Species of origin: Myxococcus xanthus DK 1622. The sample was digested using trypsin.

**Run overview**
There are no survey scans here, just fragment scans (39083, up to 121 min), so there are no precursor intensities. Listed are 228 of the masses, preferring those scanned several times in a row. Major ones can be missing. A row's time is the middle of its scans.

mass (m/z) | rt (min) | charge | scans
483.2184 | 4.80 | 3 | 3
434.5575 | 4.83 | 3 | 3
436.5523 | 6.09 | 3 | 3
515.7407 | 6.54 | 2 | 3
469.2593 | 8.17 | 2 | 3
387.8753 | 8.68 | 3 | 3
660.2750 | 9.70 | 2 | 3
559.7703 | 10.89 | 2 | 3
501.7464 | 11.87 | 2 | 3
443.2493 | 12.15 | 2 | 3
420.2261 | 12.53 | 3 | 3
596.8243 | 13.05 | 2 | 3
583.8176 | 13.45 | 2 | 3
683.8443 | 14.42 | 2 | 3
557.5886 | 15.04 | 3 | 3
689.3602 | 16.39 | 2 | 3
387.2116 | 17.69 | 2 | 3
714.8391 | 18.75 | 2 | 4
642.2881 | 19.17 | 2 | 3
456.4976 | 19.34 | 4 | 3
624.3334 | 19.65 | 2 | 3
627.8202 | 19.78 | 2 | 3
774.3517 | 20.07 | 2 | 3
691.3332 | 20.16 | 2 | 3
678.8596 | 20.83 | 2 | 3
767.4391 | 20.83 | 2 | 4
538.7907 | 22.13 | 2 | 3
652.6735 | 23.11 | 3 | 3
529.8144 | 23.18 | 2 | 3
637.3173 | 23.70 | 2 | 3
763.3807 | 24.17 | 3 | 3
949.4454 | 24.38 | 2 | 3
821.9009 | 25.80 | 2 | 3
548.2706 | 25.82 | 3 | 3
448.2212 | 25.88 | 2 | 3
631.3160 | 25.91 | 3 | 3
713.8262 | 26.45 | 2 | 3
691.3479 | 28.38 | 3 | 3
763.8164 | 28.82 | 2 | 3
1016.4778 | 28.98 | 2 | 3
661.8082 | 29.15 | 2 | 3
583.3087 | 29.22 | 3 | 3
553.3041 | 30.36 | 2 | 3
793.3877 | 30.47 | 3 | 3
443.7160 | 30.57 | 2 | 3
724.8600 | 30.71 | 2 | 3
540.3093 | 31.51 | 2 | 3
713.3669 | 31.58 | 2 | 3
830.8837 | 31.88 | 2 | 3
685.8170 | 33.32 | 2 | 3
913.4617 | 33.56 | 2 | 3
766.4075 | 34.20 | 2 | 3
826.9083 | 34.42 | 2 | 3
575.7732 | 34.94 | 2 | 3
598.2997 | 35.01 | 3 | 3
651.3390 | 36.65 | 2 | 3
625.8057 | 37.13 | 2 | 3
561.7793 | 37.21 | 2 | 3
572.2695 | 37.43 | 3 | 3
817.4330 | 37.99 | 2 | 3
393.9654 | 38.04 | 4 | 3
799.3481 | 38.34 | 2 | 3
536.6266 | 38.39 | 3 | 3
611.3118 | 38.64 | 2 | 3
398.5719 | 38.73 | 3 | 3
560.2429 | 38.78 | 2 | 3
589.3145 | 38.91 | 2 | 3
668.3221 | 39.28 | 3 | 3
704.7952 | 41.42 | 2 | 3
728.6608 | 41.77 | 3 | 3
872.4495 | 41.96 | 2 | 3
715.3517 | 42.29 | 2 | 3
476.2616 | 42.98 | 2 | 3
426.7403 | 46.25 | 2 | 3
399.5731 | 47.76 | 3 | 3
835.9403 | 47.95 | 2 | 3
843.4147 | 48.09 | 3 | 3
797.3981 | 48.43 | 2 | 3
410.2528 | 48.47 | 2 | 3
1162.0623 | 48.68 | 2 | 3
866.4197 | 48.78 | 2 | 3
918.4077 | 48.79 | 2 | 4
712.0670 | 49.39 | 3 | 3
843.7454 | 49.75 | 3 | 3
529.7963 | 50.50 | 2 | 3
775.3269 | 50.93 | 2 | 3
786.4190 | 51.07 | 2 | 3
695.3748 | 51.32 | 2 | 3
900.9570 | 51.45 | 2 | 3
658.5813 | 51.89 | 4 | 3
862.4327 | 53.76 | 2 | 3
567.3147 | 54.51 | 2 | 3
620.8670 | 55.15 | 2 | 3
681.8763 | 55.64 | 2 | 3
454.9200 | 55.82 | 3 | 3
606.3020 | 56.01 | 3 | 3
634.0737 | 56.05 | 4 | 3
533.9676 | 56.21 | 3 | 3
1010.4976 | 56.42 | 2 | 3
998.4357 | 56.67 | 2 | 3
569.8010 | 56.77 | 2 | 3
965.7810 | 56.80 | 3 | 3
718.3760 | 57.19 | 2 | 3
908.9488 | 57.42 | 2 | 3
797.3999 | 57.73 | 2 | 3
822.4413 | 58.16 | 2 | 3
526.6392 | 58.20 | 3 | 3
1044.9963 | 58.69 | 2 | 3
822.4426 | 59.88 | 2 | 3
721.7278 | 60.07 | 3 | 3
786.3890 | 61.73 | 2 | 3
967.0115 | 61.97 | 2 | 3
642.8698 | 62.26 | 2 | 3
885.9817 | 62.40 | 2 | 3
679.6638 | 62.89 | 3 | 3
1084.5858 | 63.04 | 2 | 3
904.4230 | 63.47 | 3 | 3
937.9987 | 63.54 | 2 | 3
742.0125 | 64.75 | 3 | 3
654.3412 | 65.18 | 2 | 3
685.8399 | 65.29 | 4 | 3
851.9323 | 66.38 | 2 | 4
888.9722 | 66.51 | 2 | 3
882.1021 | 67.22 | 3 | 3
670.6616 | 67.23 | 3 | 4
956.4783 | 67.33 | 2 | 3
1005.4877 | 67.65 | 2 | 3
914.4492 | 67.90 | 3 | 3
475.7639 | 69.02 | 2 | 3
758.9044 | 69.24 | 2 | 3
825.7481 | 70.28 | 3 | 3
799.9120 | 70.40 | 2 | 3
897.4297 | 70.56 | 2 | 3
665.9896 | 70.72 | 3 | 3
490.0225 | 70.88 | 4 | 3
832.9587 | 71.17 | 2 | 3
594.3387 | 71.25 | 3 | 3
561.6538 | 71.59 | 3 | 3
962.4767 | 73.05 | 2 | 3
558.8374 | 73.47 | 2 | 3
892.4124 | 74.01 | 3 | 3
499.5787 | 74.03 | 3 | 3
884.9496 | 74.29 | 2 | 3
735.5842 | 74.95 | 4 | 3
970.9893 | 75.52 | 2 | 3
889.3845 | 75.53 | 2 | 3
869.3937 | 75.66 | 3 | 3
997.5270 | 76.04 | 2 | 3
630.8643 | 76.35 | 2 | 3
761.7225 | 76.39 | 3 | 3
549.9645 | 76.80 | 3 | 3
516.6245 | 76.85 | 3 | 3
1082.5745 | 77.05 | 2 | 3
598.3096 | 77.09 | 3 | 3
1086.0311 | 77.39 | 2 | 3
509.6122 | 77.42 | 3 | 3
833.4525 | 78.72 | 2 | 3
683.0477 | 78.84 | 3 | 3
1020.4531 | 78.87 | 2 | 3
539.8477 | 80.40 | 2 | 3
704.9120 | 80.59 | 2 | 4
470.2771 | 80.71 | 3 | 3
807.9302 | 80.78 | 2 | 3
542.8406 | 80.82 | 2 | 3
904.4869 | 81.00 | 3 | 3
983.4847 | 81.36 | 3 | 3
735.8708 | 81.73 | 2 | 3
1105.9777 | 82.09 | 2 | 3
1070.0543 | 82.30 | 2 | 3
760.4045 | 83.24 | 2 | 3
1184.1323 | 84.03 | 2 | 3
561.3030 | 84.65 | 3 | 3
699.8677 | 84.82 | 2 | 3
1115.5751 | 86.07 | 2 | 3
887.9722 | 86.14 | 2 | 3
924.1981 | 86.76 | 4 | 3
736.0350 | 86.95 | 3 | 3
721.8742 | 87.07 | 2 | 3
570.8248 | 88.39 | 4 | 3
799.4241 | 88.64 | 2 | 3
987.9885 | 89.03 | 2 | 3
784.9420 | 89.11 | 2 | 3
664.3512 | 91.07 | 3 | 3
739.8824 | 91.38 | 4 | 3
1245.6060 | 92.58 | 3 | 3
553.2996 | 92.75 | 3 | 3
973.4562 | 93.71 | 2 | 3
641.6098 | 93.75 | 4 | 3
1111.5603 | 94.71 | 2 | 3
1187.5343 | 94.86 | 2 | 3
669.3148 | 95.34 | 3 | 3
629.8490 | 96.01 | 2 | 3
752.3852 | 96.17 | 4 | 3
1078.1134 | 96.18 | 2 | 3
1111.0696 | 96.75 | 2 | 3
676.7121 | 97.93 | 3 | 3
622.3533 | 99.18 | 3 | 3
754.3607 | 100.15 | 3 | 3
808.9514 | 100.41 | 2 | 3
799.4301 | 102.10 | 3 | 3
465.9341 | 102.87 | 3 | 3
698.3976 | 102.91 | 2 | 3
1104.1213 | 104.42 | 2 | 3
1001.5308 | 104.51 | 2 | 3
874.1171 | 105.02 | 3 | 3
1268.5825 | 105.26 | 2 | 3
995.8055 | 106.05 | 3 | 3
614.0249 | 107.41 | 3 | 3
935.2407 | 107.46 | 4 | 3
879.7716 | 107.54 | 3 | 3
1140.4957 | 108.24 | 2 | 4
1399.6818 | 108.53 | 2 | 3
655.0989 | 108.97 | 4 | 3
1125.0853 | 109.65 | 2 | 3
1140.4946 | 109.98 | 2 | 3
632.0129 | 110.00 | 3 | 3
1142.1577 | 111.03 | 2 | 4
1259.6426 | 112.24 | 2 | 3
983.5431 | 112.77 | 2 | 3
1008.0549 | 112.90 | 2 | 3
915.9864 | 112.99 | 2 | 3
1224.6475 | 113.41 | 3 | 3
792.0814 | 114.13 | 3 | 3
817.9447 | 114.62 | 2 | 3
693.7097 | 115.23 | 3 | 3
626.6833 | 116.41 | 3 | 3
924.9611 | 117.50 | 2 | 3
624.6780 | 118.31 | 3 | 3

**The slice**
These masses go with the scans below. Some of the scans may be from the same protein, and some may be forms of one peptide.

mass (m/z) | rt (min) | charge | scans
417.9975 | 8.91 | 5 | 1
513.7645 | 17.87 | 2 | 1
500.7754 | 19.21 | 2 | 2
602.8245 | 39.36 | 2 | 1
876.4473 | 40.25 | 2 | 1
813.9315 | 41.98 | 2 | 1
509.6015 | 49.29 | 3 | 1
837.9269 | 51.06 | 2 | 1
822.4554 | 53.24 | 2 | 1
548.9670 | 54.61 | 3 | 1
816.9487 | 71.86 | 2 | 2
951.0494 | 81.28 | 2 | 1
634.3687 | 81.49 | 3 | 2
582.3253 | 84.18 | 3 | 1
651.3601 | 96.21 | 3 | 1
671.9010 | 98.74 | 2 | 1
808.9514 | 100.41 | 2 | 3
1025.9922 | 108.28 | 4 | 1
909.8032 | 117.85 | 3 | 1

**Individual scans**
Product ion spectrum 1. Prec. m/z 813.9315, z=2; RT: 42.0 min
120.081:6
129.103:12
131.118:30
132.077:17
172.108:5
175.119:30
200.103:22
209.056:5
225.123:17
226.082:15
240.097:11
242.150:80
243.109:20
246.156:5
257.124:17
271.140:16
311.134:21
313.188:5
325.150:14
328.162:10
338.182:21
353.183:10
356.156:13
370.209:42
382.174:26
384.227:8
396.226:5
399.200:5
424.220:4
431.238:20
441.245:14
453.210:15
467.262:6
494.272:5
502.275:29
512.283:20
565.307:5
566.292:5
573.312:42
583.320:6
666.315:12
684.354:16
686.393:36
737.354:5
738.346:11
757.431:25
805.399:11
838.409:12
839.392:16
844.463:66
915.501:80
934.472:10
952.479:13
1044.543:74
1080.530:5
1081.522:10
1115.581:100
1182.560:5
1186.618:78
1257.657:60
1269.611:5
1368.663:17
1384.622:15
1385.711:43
Annotation:
- 175.12: y1 +R
- 246.16: y2 +A
- 431.24: y4 +GQ
- 502.28: y5 +A
- 573.31: y6 +A
- 686.39: y7 +L
- 757.43: y8 +A
- 844.46: y9 +S
- 915.50: y10 +A
- 1044.54: y11 +E
- 1115.58: y12 +A
- 1186.62: y13 +A
- 1257.66: y14 +A
- 1385.71: y15 +Q
- 242.15: b2 +LQ
- 370.21: b3 +Q
- 441.25: b4 +A
- 512.28: b5 +A
- 583.32: b6 +A
- 684.35: y15-H2O++
- 225.12: b2-NH3
- 353.18: b3-NH3
- 424.22: b4-NH3
- 494.27: b5-H2O
- 565.31: b6-H2O
- 566.29: b6-NH3
- 172.11: internal QA-CO
- 200.10: internal QA
- 257.12: internal QQ
- 271.14: internal QAA
- 313.19: internal LAAG
- 328.16: internal QQA
- 399.20: internal QQAA
Likeliest peptide: LQQAAAEASALAAGQAR
Certainty: 99%

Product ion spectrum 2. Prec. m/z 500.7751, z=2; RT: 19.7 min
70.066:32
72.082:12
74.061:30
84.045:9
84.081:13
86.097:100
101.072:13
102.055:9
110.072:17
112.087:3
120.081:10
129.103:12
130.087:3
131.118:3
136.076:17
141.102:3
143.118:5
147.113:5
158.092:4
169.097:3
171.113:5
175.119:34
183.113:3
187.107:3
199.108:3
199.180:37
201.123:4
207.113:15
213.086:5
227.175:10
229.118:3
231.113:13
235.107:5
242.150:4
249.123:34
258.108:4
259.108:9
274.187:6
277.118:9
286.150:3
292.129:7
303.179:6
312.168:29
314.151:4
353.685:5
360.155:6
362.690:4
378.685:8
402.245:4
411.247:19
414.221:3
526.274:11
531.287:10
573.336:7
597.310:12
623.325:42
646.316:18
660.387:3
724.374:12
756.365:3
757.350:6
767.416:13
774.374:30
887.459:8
Annotation:
- 175.12: y1 +R
- 303.18: y2 +Q
- 402.25: y3 +V
- 531.29: y4 +E
- 646.32: y5 +D
- 774.37: y6 +Q
- 887.46: y7 +L
- 227.18: b2 +IL
- 158.09: y1-NH3
- 286.15: y2-NH3
- 756.37: y6-H2O
- 757.35: y6-NH3
- 378.69: y6-H2O++
- 199.18: a2
- 72.08: Imm-V
- 84.05: Imm-E-H2O
- 86.10: Imm-L/I
- 101.07: Imm-Q
- 102.06: Imm-E
- 112.09: Imm-R-NH3
Likeliest peptide: ILQDEVQR
Certainty: 99%
Probably mixed in: EFTPDVHR, 2+, precursor 500.75. Ions: b2 277.12, y3 411.25, y4 526.27, y5 623.33, y6 724.37

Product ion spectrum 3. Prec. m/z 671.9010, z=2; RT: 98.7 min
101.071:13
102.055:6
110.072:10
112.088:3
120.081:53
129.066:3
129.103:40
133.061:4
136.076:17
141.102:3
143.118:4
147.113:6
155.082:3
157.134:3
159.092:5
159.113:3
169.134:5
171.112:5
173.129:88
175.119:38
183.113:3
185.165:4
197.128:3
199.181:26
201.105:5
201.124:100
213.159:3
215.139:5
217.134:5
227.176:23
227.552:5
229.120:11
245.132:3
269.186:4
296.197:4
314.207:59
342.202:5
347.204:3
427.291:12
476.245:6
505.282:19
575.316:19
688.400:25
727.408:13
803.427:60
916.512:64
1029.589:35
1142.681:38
Annotation:
- 175.12: y1 +R
- 347.20: y3 +TA
- 476.25: y4 +E
- 575.32: y5 +V
- 688.40: y6 +L
- 803.43: y7 +D
- 916.51: y8 +I
- 1029.59: y9 +L
- 1142.68: y10 +L
- 201.12: b2 +TV
- 314.21: b3 +L
- 427.29: b4 +L
- 183.11: b2-H2O
- 296.20: b3-H2O
- 173.13: a2
- 185.17: internal VL-CO
- 199.18: internal LL-CO
- 213.16: internal VL
- 227.18: internal LL
- 229.12: internal ID
- 342.20: internal LID
- 102.06: Imm-E
- 112.09: Imm-R-NH3
Likeliest peptide: TVLLIDLVETAR
Certainty: 99%

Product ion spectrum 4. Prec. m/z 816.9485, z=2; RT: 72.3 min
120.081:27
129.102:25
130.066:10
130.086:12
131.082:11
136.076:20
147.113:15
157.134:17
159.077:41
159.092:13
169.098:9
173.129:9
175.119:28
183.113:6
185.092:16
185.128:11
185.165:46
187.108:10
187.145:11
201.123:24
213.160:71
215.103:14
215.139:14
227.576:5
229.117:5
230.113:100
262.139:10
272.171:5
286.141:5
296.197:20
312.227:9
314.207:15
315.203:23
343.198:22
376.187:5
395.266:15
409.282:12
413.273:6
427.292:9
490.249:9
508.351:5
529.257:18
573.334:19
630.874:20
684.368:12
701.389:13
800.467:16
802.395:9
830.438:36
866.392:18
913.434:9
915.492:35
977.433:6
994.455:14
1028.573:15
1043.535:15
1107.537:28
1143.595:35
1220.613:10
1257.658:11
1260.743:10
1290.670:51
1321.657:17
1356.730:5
Annotation:
- 147.11: y1 +K
- 262.14: y2 +D
- 490.25: y4 +DL
- 866.39: y7 +TM[+15.9949]Q
- 994.46: y8 +Q
- 1107.54: y9 +L
- 1220.61: y10 +L
- 1321.66: y11 +T
- 213.16: b2 +VL
- 312.23: b3 +V
- 413.27: b4 +T
- 129.10: y1-H2O
- 130.09: y1-NH3
- 802.40: y7-CH4SO
- 977.43: y8-NH3
- 1043.54: y9-CH4SO
- 1257.66: y11-CH4SO
- 1356.73: y12-CH4SO
- 395.27: b4-H2O
- 508.35: b5-H2O
- 185.17: a2
- 296.20: internal LVT-H2O
- 314.21: internal LVT
- 343.20: internal LQT
- 427.29: internal LVTL
Likeliest peptide: VLVTLLQTM[+15.9949]QDLDK
Certainty: 99%

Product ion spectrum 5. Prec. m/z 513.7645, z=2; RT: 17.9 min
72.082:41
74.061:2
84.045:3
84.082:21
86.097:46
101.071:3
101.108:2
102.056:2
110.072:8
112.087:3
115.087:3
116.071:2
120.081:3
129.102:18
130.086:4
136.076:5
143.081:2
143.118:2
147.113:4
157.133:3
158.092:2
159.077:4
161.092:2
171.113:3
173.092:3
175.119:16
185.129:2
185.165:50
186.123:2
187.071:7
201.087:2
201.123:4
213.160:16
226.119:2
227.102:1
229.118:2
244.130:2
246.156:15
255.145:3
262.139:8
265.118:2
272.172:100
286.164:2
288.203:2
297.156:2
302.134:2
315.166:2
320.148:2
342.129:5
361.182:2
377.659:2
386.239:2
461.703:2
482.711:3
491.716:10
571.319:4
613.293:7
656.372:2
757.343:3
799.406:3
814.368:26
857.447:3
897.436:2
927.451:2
Annotation:
- 175.12: y1 +R
- 272.17: y2 +P
- 613.29: y5 +PED
- 757.34: y7 +GS
- 814.37: y8 +G
- 927.45: y9 +L
- 213.16: b2 +VL
- 158.09: y1-NH3
- 255.15: y2-NH3
- 185.17: a2
- 143.12: internal LG-CO
- 171.11: internal LG
- 227.10: internal PE
- 315.17: internal LGGS
- 342.13: internal PED
- 72.08: Imm-V
- 84.05: Imm-E-H2O
- 86.10: Imm-L/I
- 102.06: Imm-E
- 112.09: Imm-R-NH3
Likeliest peptide: VLGGSPEDPR
Certainty: 99%

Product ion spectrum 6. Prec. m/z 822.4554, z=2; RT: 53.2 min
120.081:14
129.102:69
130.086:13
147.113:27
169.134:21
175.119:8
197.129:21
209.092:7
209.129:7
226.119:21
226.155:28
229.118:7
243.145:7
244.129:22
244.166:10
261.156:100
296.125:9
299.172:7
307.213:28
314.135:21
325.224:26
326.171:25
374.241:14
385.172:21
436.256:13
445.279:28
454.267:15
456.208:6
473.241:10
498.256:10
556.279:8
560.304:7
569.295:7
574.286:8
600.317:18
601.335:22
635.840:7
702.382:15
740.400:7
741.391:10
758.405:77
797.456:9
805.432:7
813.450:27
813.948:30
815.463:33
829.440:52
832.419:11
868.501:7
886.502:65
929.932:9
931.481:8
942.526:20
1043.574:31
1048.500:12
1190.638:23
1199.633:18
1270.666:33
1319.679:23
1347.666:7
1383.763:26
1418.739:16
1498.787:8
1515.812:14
Annotation:
- 147.11: y1 +K
- 261.16: y2 +N
- 374.24: y3 +I
- 445.28: y4 +A
- 560.30: y5 +D
- 758.41: y7 +PT
- 829.44: y8 +A
- 942.53: y9 +I
- 1043.57: y10 +T
- 1190.64: y11 +F
- 1319.68: y12 +E
- 1418.74: y13 +V
- 1515.81: y14 +P
- 226.16: b2 +KP
- 325.22: b3 +V
- 454.27: b4 +E
- 601.34: b5 +F
- 702.38: b6 +T
- 815.46: b7 +I
- 886.50: b8 +A
- 1199.63: b11 +PTD
- 600.32: b11++
- 1270.67: b12 +A
- 635.84: b12++
- 1383.76: b13 +I
- 129.10: y1-H2O
- 130.09: y1-NH3
- 243.15: y2-H2O
- 244.13: y2-NH3
- 740.40: y7-H2O
- 1498.79: y14-NH3
- 209.13: b2-NH3
- 307.21: b3-H2O
- 436.26: b4-H2O
- 797.46: b7-H2O
- 868.50: b8-H2O
- 813.45: parent-H2O++
- 813.95: parent-NH3++
- 169.13: internal PV-CO
- 197.13: internal PV
- 229.12: internal VE
- 296.13: internal PTD-H2O
- 299.17: internal AIN
- 314.14: internal PTD
- 326.17: internal PVE
- 385.17: internal APTD
- 473.24: internal PVEF
- 498.26: internal PTDAI
- 574.29: internal PVEFT
- 120.08: Imm-F
Likeliest peptide: KPVEFTIAPTDAINK
Certainty: 99%

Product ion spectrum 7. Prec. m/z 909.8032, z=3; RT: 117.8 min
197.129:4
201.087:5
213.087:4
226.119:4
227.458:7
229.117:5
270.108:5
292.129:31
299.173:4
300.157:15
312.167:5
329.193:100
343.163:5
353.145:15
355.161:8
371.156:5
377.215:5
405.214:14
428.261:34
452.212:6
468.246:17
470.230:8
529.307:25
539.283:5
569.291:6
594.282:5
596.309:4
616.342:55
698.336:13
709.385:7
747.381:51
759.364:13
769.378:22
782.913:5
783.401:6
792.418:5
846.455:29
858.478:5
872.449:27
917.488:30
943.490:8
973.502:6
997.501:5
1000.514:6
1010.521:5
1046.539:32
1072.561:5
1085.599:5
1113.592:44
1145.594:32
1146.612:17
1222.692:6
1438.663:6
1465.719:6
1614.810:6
Annotation:
- 329.19: y3 +PGR
- 428.26: y4 +V
- 529.31: y5 +T
- 616.34: y6 +S
- 747.38: y7 +M
- 846.46: y8 +V
- 917.49: y9 +A
- 1046.54: y10 +E
- 1145.59: y11 +V
- 1614.81: y16
- 292.13: b3 +AGY
- 405.21: b4 +L
- 759.36: b7 +PQE
- 872.45: b8 +I
- 943.49: b9 +A
- 1000.51: b10 +G
- 1113.59: b11 +L
- 312.17: y3-NH3
- 300.16: y6-NH3++
- 1465.72: b15-H2O
- 377.22: a4
- 1085.60: a11
- 197.13: internal VP
- 201.09: internal EA
- 213.09: internal PD
- 226.12: internal PQ
- 229.12: internal VE
- 270.11: internal PDG
- 355.16: internal PQE
- 371.16: internal PDGT
- 468.25: internal LPQE
- 539.28: internal PQEIA
- 569.29: internal PDGTVV
Likeliest peptide: AGYLPQEIAGLPDGTVVEAVMSTVPGR
Certainty: 99%

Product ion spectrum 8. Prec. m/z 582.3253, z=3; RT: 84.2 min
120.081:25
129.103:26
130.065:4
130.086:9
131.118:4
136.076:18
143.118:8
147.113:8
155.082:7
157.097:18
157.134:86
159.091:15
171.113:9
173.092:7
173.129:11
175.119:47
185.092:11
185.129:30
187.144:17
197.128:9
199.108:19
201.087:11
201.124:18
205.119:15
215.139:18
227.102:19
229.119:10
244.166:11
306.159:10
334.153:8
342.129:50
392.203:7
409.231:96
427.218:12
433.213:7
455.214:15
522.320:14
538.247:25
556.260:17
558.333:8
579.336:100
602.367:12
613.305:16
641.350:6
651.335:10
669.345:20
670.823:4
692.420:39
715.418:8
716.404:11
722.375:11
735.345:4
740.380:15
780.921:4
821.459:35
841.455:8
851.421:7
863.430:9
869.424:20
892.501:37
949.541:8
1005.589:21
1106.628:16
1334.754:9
Annotation:
- 175.12: y1 +R
- 409.23: y3 +PH
- 205.12: y3++
- 522.32: y4 +L
- 579.34: y5 +G
- 692.42: y6 +L
- 821.46: y7 +E
- 892.50: y8 +A
- 1005.59: y9 +L
- 1106.63: y10 +T
- 1334.75: y12 +DL
- 780.92: y14++ +PE
- 185.13: b2 +AL
- 740.38: b7
- 392.20: y3-NH3
- 722.38: b7-H2O
- 157.13: a2
- 143.12: internal LG-CO
- 171.11: internal LG
- 173.09: internal AE-CO
- 187.14: internal LT-CO
- 197.13: internal LT-H2O
- 199.11: internal PE-CO
- 201.09: internal AE
- 201.12: internal DL-CO
- 215.14: internal LT
- 227.10: internal PE
- 229.12: internal DL
- 342.13: internal PED
- 455.21: internal LPED
- 556.26: internal PEDLT
- 669.35: internal PEDLTL
Likeliest peptide: ALPEDLTLAELGLPHR
Certainty: 99%

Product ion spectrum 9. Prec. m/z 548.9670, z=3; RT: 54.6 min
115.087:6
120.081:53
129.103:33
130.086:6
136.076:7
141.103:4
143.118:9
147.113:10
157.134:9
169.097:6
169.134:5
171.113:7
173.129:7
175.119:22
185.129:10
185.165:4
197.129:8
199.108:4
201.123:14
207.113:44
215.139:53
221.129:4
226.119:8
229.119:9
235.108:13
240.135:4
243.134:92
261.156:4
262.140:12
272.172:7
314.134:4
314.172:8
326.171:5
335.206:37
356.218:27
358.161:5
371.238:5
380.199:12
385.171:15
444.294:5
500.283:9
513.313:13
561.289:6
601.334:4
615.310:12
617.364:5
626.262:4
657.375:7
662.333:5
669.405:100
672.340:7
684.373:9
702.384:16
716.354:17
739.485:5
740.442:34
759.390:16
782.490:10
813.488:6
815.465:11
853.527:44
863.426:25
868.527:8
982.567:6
Against scan 6, this peptide measures about 0.98 Da heavier. Recurring here: that scan's b5, b6, b7 and y1. Shifted by that mass: that scan's y2 to 262.14, y5 to 561.29, y7 to 759.39.
Annotation:
- 147.11: y1 +K
- 262.14: y2 +N[+0.9840]
- 561.29: y5 +DAI
- 662.33: y6 +T
- 759.39: y7 +P
- 380.20: y7++
- 601.33: b5
- 702.38: b6 +T
- 815.47: b7 +I
- 129.10: y1-H2O
- 130.09: y1-NH3
- 684.37: b6-H2O
- 120.08: Imm-F
Likeliest peptide: KPVEFTIAPTDAIN[+0.9840]K
Certainty: 95%

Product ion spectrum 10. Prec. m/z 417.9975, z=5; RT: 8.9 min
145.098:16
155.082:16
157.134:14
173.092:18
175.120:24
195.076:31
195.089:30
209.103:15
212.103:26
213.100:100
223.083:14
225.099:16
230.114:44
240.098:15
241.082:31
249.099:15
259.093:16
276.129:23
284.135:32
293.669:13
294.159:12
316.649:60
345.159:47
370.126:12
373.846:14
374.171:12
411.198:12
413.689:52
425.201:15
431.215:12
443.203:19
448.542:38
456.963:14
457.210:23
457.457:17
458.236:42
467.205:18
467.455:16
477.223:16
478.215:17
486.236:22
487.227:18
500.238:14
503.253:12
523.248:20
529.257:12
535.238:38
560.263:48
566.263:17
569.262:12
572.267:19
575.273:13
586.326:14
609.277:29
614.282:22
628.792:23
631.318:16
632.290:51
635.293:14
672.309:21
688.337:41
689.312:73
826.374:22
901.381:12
Annotation:
- 213.10: y2 +HG
- 284.14: y3 +A
- 478.22: y5 +GH
- 535.24: y6 +G
- 632.29: y7 +P
- 316.65: y7++
- 689.31: y8 +G
- 345.16: y8++
- 826.37: y9 +H
- 413.69: y9++
- 276.13: y9+++
- 560.26: y12++ +GHV
- 373.85: y12+++
- 628.79: y13++ +H
- 672.31: y14++ +S
- 448.54: y14+++
- 486.24: y15+++ +L
- 572.27: y17+++ +EE
- 195.09: y2-H2O
- 145.10: internal AT-CO
- 155.08: internal GP
- 173.09: internal AT
- 209.10: internal HA
- 212.10: internal GPG
- 225.10: internal SH
- 230.11: internal TQ
- 241.08: internal EE-H2O
- 259.09: internal EE
- 431.22: internal HGHV
- 500.24: internal QEEL
Likeliest peptide: AATQEELSHGHVHGPGGHAHG
Certainty: 99%

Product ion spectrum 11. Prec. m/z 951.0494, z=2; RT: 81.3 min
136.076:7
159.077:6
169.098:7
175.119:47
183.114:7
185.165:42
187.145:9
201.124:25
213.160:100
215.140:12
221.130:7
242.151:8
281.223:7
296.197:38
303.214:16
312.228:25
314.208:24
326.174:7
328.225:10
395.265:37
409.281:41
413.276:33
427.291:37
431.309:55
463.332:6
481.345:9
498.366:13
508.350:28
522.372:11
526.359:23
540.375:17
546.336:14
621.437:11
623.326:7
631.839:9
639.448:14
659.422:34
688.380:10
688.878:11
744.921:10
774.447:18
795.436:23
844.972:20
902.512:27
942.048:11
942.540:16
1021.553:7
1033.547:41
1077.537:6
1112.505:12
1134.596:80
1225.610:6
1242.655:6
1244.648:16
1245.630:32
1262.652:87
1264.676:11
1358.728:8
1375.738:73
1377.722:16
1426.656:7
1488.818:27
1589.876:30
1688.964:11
Against scan 4, the neutral mass is about 268.20 Da heavier. Shared peaks include scan 4's b2, b3 and b4. Moved by the same mass: that scan's y7 to 1134.60 (y9 here), y8 to 1262.65 (y10 here), y9 to 1375.74 (y11 here), y10 to 1488.82 (y12 here), y11 to 1589.88 (y13 here).
Annotation:
- 175.12: y1 +R
- 303.21: y2 +K
- 431.31: y3 +K
- 546.34: y4 +D
- 659.42: y5 +L
- 774.45: y6 +D
- 902.51: y7 +Q
- 1033.55: y8 +M
- 1134.60: y9 +T
- 1262.65: y10 +Q
- 1375.74: y11 +L
- 688.38: y11++
- 1488.82: y12 +L
- 744.92: y12++
- 1589.88: y13 +T
- 795.44: y13++
- 844.97: y14++ +V
- 213.16: b2 +VL
- 312.23: b3 +V
- 413.28: b4 +T
- 526.36: b5 +L
- 639.45: b6 +L
- 1244.65: y10-H2O
- 1245.63: y10-NH3
- 395.27: b4-H2O
- 508.35: b5-H2O
- 621.44: b6-H2O
- 185.17: a2
- 498.37: a5
- 942.05: parent-H2O++
- 942.54: parent-NH3++
- 183.11: internal VT-H2O
- 187.15: internal TL-CO
- 201.12: internal VT
- 215.14: internal TL
- 242.15: internal LQ
- 296.20: internal LVT-H2O
- 314.21: internal LVT
- 328.23: internal TLL
- 427.29: internal LVTL
- 688.88: y11++ M+1
Likeliest peptide: VLVTLLQTMQDLDKKR
Certainty: 99%

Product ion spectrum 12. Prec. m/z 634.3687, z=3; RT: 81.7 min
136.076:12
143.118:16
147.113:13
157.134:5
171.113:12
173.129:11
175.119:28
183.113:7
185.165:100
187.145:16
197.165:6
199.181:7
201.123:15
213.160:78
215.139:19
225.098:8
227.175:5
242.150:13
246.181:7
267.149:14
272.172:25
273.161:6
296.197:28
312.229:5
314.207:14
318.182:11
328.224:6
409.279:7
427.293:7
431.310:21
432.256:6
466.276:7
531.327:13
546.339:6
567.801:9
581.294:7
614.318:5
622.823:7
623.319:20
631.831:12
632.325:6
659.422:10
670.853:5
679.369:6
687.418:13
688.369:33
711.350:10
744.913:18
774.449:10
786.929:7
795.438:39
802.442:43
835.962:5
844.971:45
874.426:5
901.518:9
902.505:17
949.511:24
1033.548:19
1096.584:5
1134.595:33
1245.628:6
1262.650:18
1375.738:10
Same neutral mass as scan 11, at another charge and at about the same time. Recurring here: that scan's y8, y9, y10, y11, y11++, y12++, y13++ and y14++.
Annotation:
- 175.12: y1 +R
- 431.31: y3 +KK
- 546.34: y4 +D
- 659.42: y5 +L
- 774.45: y6 +D
- 902.51: y7 +Q
- 1033.55: y8 +M
- 1134.60: y9 +T
- 567.80: y9++
- 1262.65: y10 +Q
- 631.83: y10++
- 1375.74: y11 +L
- 688.37: y11++
- 744.91: y12++ +L
- 795.44: y13++ +T
- 844.97: y14++ +V
- 901.52: y15++ +L
- 213.16: b2 +VL
- 312.23: b3 +V
- 1245.63: y10-NH3
- 622.82: y10-H2O++
- 623.32: y10-NH3++
- 679.37: y11-H2O++
- 786.93: y13-NH3++
- 835.96: y14-H2O++
- 185.17: a2
- 173.13: internal VT-CO
- 183.11: internal VT-H2O
- 187.15: internal TL-CO
- 199.18: internal LL-CO
- 201.12: internal VT
- 215.14: internal TL
- 227.18: internal LL
- 242.15: internal LQ
- 296.20: internal LVT-H2O
- 314.21: internal LVT
- 328.22: internal TLL
- 427.29: internal LVTL
Likeliest peptide: VLVTLLQTMQDLDKKR
Certainty: 99%

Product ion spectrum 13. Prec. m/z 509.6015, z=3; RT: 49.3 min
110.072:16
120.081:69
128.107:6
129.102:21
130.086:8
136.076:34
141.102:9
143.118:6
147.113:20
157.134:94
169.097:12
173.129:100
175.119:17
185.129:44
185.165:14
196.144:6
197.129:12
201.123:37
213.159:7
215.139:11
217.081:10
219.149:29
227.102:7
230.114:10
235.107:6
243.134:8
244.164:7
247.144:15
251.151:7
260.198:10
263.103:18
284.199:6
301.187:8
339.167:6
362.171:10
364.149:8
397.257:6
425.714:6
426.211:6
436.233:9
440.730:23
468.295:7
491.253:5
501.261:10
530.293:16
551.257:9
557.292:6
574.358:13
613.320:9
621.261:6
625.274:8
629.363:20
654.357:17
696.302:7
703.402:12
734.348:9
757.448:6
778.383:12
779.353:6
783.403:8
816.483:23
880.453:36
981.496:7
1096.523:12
Annotation:
- 147.11: y1 +K
- 260.20: y2 +L
- 397.26: y3 +H
- 468.30: y4 +A
- 654.36: y6 +GE
- 783.40: y7 +E
- 880.45: y8 +P
- 440.73: y8++
- 981.50: y9 +T
- 491.25: y9++
- 1096.52: y10 +D
- 185.13: b2 +AI
- 284.20: b3 +V
- 129.10: y1-H2O
- 130.09: y1-NH3
- 157.13: a2
- 362.17: internal VFD
- 364.15: internal FDT
- 621.26: internal PEGEAH
- 110.07: Imm-H
- 120.08: Imm-F
Likeliest peptide: AIVFDTPEGEAHLK
Certainty: 99%

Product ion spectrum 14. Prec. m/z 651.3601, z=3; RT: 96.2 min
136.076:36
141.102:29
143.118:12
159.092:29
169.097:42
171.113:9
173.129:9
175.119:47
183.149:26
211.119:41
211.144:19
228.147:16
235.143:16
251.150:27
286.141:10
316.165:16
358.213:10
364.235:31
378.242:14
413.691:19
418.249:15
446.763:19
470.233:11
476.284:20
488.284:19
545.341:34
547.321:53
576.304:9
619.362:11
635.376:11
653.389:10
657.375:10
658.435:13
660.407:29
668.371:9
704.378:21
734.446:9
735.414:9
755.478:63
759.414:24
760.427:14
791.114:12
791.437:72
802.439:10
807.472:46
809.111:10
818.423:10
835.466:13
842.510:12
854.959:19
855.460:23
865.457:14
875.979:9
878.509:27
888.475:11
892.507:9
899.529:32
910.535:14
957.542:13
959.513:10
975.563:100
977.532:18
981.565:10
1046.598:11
Annotation:
- 175.12: y1 +R
- 476.28: y4 +TVT
- 547.32: y5 +A
- 660.41: y6 +L
- 807.47: y7 +F
- 878.51: y8 +A
- 975.56: y9 +P
- 488.28: y9++
- 1046.60: y10 +A
- 251.15: b2 +LH
- 364.24: b3 +L
- 619.36: b6 +PGT
- 358.21: y3-NH3
- 888.48: b8-H2O
- 959.51: b9-H2O
- 316.17: internal PAF
- 159.09: Imm-W
Likeliest peptide: LHLPGTWTAPAFLATVTR
Certainty: 90%

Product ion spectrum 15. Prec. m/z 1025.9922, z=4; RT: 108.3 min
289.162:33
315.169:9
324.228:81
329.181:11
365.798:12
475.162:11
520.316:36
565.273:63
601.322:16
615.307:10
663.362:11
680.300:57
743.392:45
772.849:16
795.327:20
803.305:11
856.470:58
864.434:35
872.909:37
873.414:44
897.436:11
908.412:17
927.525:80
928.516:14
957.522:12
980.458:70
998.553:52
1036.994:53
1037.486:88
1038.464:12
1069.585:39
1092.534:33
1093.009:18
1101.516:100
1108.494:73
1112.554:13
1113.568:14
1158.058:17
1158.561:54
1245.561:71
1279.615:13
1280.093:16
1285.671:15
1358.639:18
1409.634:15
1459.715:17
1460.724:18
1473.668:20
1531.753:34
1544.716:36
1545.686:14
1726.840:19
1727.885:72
Annotation:
- 289.16: y2 +NR
- 565.27: y4 +FE
- 680.30: y5 +D
- 795.33: y6 +D
- 908.41: y7 +L
- 1108.49: y9 +AE
- 1245.56: y10 +H
- 1358.64: y11 +L
- 1473.67: y12 +D
- 1544.72: y13 +A
- 772.85: y13++
- 872.91: y15++ +SL
- 980.46: y17++ +SQ
- 1036.99: y18++ +L
- 1101.52: y19++ +E
- 1158.06: y20++ +L
- 1279.62: y22++ +DQ
- 601.32: b5
- 743.39: b7 +AA
- 856.47: b8 +L
- 927.53: b9 +A
- 998.55: b10 +A
- 1069.59: b11 +A
- 1285.67: b13 +TD
- 1092.53: y19-H2O++
- 1093.01: y19-NH3++
- 315.17: internal AAAT
- 329.18: internal LSQ
- 873.41: y15++ M+1
Likeliest peptide: LKETEAALAAATDEEDQLELSQSLADLHAELDDFENR
Certainty: 99%

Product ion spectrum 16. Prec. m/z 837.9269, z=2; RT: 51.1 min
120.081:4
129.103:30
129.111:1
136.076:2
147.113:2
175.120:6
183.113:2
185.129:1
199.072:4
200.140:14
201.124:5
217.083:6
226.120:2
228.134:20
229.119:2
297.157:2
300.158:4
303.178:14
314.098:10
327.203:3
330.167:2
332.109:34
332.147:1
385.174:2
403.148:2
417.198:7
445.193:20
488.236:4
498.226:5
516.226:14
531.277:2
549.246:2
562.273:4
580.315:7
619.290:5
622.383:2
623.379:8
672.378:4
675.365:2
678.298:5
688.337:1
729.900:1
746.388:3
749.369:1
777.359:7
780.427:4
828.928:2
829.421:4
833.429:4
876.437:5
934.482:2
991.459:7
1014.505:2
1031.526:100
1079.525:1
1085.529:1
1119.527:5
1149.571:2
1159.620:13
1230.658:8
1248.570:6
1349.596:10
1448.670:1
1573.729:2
Annotation:
- 175.12: y1 +R
- 562.27: y5
- 675.37: y6 +L
- 746.39: y7 +A
- 833.43: y8 +S
- 934.48: y9 +T
- 1031.53: y10 +P
- 1159.62: y11 +K
- 580.32: y11++
- 1230.66: y12 +A
- 672.38: y13++ +L
- 729.90: y14++ +D
- 217.08: b2 +DT
- 332.11: b3 +D
- 445.19: b4 +L
- 516.23: b5 +A
- 1014.51: y10-NH3
- 199.07: b2-H2O
- 314.10: b3-H2O
- 498.23: b5-H2O
- 417.20: a4
- 488.24: a5
- 828.93: parent-H2O++
- 829.42: parent-NH3++
- 183.11: internal LS-H2O
- 185.13: internal LA
- 200.14: internal AK
- 201.12: internal LS
- 229.12: internal DL
- 300.16: internal DLA
- 327.20: internal KPT
- 330.17: internal TDL
Likeliest peptide: DTDLAKPTSALSGGWR
Certainty: 99%

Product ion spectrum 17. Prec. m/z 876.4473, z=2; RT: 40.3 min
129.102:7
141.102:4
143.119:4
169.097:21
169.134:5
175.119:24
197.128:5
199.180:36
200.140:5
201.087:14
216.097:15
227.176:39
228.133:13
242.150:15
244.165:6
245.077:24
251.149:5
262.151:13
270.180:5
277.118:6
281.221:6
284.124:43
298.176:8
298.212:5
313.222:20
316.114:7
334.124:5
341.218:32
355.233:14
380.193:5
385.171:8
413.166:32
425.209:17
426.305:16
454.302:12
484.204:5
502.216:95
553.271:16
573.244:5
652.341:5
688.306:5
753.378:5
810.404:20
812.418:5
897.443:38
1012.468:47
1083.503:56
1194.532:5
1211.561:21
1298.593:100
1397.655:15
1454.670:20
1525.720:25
Annotation:
- 175.12: y1 +R
- 262.15: y2 +S
- 425.21: y3 +Y
- 553.27: y4 +Q
- 652.34: y5 +V
- 753.38: y6 +T
- 810.40: y7 +G
- 897.44: y8 +S
- 1012.47: y9 +D
- 1083.50: y10 +A
- 1211.56: y11 +Q
- 1298.59: y12 +S
- 1397.66: y13 +V
- 1454.67: y14 +G
- 1525.72: y15 +A
- 227.18: b2 +IL
- 298.21: b3 +A
- 355.23: b4 +G
- 454.30: b5 +V
- 1194.53: y11-NH3
- 199.18: a2
- 426.31: a5
- 200.14: internal VQ-CO
- 216.10: internal SQ
- 228.13: internal VQ
- 242.15: internal LAG
- 341.22: internal LAGV
Likeliest peptide: ILAGVSQADSGTVQYSR
Certainty: 99%

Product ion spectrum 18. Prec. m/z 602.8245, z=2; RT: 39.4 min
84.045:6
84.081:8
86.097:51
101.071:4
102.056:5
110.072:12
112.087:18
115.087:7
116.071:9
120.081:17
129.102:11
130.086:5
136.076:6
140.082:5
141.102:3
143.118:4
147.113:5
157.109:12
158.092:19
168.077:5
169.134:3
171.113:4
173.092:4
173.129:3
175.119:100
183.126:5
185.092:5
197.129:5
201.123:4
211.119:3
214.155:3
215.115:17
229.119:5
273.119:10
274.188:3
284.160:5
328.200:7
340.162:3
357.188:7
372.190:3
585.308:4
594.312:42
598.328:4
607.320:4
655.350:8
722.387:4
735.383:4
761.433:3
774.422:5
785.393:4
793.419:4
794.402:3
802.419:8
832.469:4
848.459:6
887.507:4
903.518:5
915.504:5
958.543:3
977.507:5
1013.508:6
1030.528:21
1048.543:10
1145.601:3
Annotation:
- 175.12: y1 +R
- 607.32: y5
- 735.38: y6 +Q
- 848.46: y7 +L
- 977.51: y8 +E
- 1048.54: y9 +A
- 357.19: b3 +RAE
- 598.33: b5 +LQ
- 655.35: b6 +G
- 802.42: b7 +F
- 915.50: b8 +I
- 1030.53: b9 +D
- 157.11: y1-H2O
- 158.09: y1-NH3
- 273.12: y2-NH3
- 211.12: b2-NH3
- 340.16: b3-NH3
- 785.39: b7-NH3
- 1013.51: b9-NH3
- 774.42: a7
- 887.51: a8
- 594.31: parent-NH3++
- 201.12: internal ID-CO
- 229.12: internal ID
- 84.05: Imm-E-H2O
- 86.10: Imm-L/I
- 101.07: Imm-Q
- 102.06: Imm-E
- 112.09: Imm-R-NH3
- 120.08: Imm-F
Likeliest peptide: RAELQGFIDR
Certainty: 99%

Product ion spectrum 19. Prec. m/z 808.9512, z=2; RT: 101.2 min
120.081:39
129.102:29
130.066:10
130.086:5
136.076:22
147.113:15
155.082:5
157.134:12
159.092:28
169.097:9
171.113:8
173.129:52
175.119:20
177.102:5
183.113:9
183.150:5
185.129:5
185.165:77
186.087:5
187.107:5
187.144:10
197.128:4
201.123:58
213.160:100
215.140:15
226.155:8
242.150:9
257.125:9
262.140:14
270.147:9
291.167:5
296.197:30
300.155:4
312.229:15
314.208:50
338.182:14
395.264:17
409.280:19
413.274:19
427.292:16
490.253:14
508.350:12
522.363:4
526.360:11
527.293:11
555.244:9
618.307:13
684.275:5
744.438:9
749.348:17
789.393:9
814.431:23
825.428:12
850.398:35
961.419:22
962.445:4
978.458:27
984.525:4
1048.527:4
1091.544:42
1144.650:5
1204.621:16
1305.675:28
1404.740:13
Against scan 4, this peptide measures about 15.99 Da lighter. The peaks in common include that scan's b2, b3, b4, y1, y2 and y4. Moved by the same mass: that scan's y7 to 850.40, y8 to 978.46, y9 to 1091.54, y10 to 1204.62, y11 to 1305.68.
Annotation:
- 147.11: y1 +K
- 262.14: y2 +D
- 490.25: y4 +DL
- 618.31: y5 +Q
- 749.35: y6 +M
- 850.40: y7 +T
- 978.46: y8 +Q
- 1091.54: y9 +L
- 1204.62: y10 +L
- 1305.68: y11 +T
- 1404.74: y12 +V
- 213.16: b2 +VL
- 312.23: b3 +V
- 413.27: b4 +T
- 526.36: b5 +L
- 129.10: y1-H2O
- 130.09: y1-NH3
- 395.26: b4-H2O
- 508.35: b5-H2O
- 185.17: a2
- 173.13: internal VT-CO
- 183.11: internal VT-H2O
- 187.14: internal TL-CO
- 197.13: internal TL-H2O
- 201.12: internal VT
- 215.14: internal TL
- 242.15: internal LQ
- 296.20: internal LVT-H2O
- 314.21: internal LVT
- 427.29: internal LVTL
Likeliest peptide: VLVTLLQTMQDLDK
Certainty: 99%

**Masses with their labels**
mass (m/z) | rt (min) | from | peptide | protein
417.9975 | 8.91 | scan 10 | AATQEELSHGHVHGPGGHAHG | slyD
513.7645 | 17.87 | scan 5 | VLGGSPEDPR | ABC transporter, ATP-binding protein (Q1D4Z3)
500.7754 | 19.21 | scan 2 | ILQDEVQR | ABC transporter, ATP-binding protein (Q1D4Z3)
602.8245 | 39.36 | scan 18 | RAELQGFIDR | Probable ATP-binding protein YbiT (Q1D735)
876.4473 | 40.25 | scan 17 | ILAGVSQADSGTVQYSR | Probable ATP-binding protein YbiT (Q1D735)
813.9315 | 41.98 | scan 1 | LQQAAAEASALAAGQAR | Probable ATP-binding protein YbiT (Q1D735)
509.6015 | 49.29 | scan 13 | AIVFDTPEGEAHLK | frzB
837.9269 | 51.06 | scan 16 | DTDLAKPTSALSGGWR | Probable ATP-binding protein YbiT (Q1D735)
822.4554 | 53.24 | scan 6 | KPVEFTIAPTDAINK | acetyl-CoA C-acetyltransferase (Q1D5V0)
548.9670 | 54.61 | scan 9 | KPVEFTIAPTDAIN[+0.9840]K | acetyl-CoA C-acetyltransferase (Q1D5V0)
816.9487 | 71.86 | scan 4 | VLVTLLQTM[+15.9949]QDLDK | acetyl-CoA C-acetyltransferase (Q1D5V0)
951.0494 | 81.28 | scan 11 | VLVTLLQTMQDLDKKR | acetyl-CoA C-acetyltransferase (Q1D5V0)
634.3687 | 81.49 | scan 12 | VLVTLLQTMQDLDKKR | acetyl-CoA C-acetyltransferase (Q1D5V0)
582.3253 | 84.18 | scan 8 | ALPEDLTLAELGLPHR | frzB
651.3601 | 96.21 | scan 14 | LHLPGTWTAPAFLATVTR | ABC transporter, ATP-binding protein (Q1D4Z3)
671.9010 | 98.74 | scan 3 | TVLLIDLVETAR | frzB
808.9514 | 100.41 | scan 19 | VLVTLLQTMQDLDK | acetyl-CoA C-acetyltransferase (Q1D5V0)
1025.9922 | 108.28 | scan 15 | LKETEAALAAATDEEDQLELSQSLADLHAELDDFENR | Probable ATP-binding protein YbiT (Q1D735)
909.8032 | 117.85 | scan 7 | AGYLPQEIAGLPDGTVVEAVMSTVPGR | Probable ATP-binding protein YbiT (Q1D735)

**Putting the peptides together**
- Scans 1, 7, 15, 16, 17 and 18: 6 peptides of Probable ATP-binding protein YbiT (MXAN_3339, Q1D735). These scans cover residues 48-64, 68-94, 101-137, 154-169, 270-279 and 536-552 of its 657 residues.
- Scans 2, 5 and 14: 3 peptides of ABC transporter, ATP-binding protein (MXAN_4102, Q1D4Z3). These scans cover residues 72-81, 93-110 and 182-189 of its 307 residues.
- Scans 3, 8 and 13: 3 peptides of Frizzy aggregation protein FrzB (frzB, P43499). These scans cover residues 26-41, 45-58 and 96-107 of its 112 residues.
- Scans 4, 6, 9, 11, 12 and 19: 3 peptides of acetyl-CoA C-acetyltransferase (MXAN_3791, Q1D5V0). These scans cover residues 286-300 and 359-374 of its 393 residues.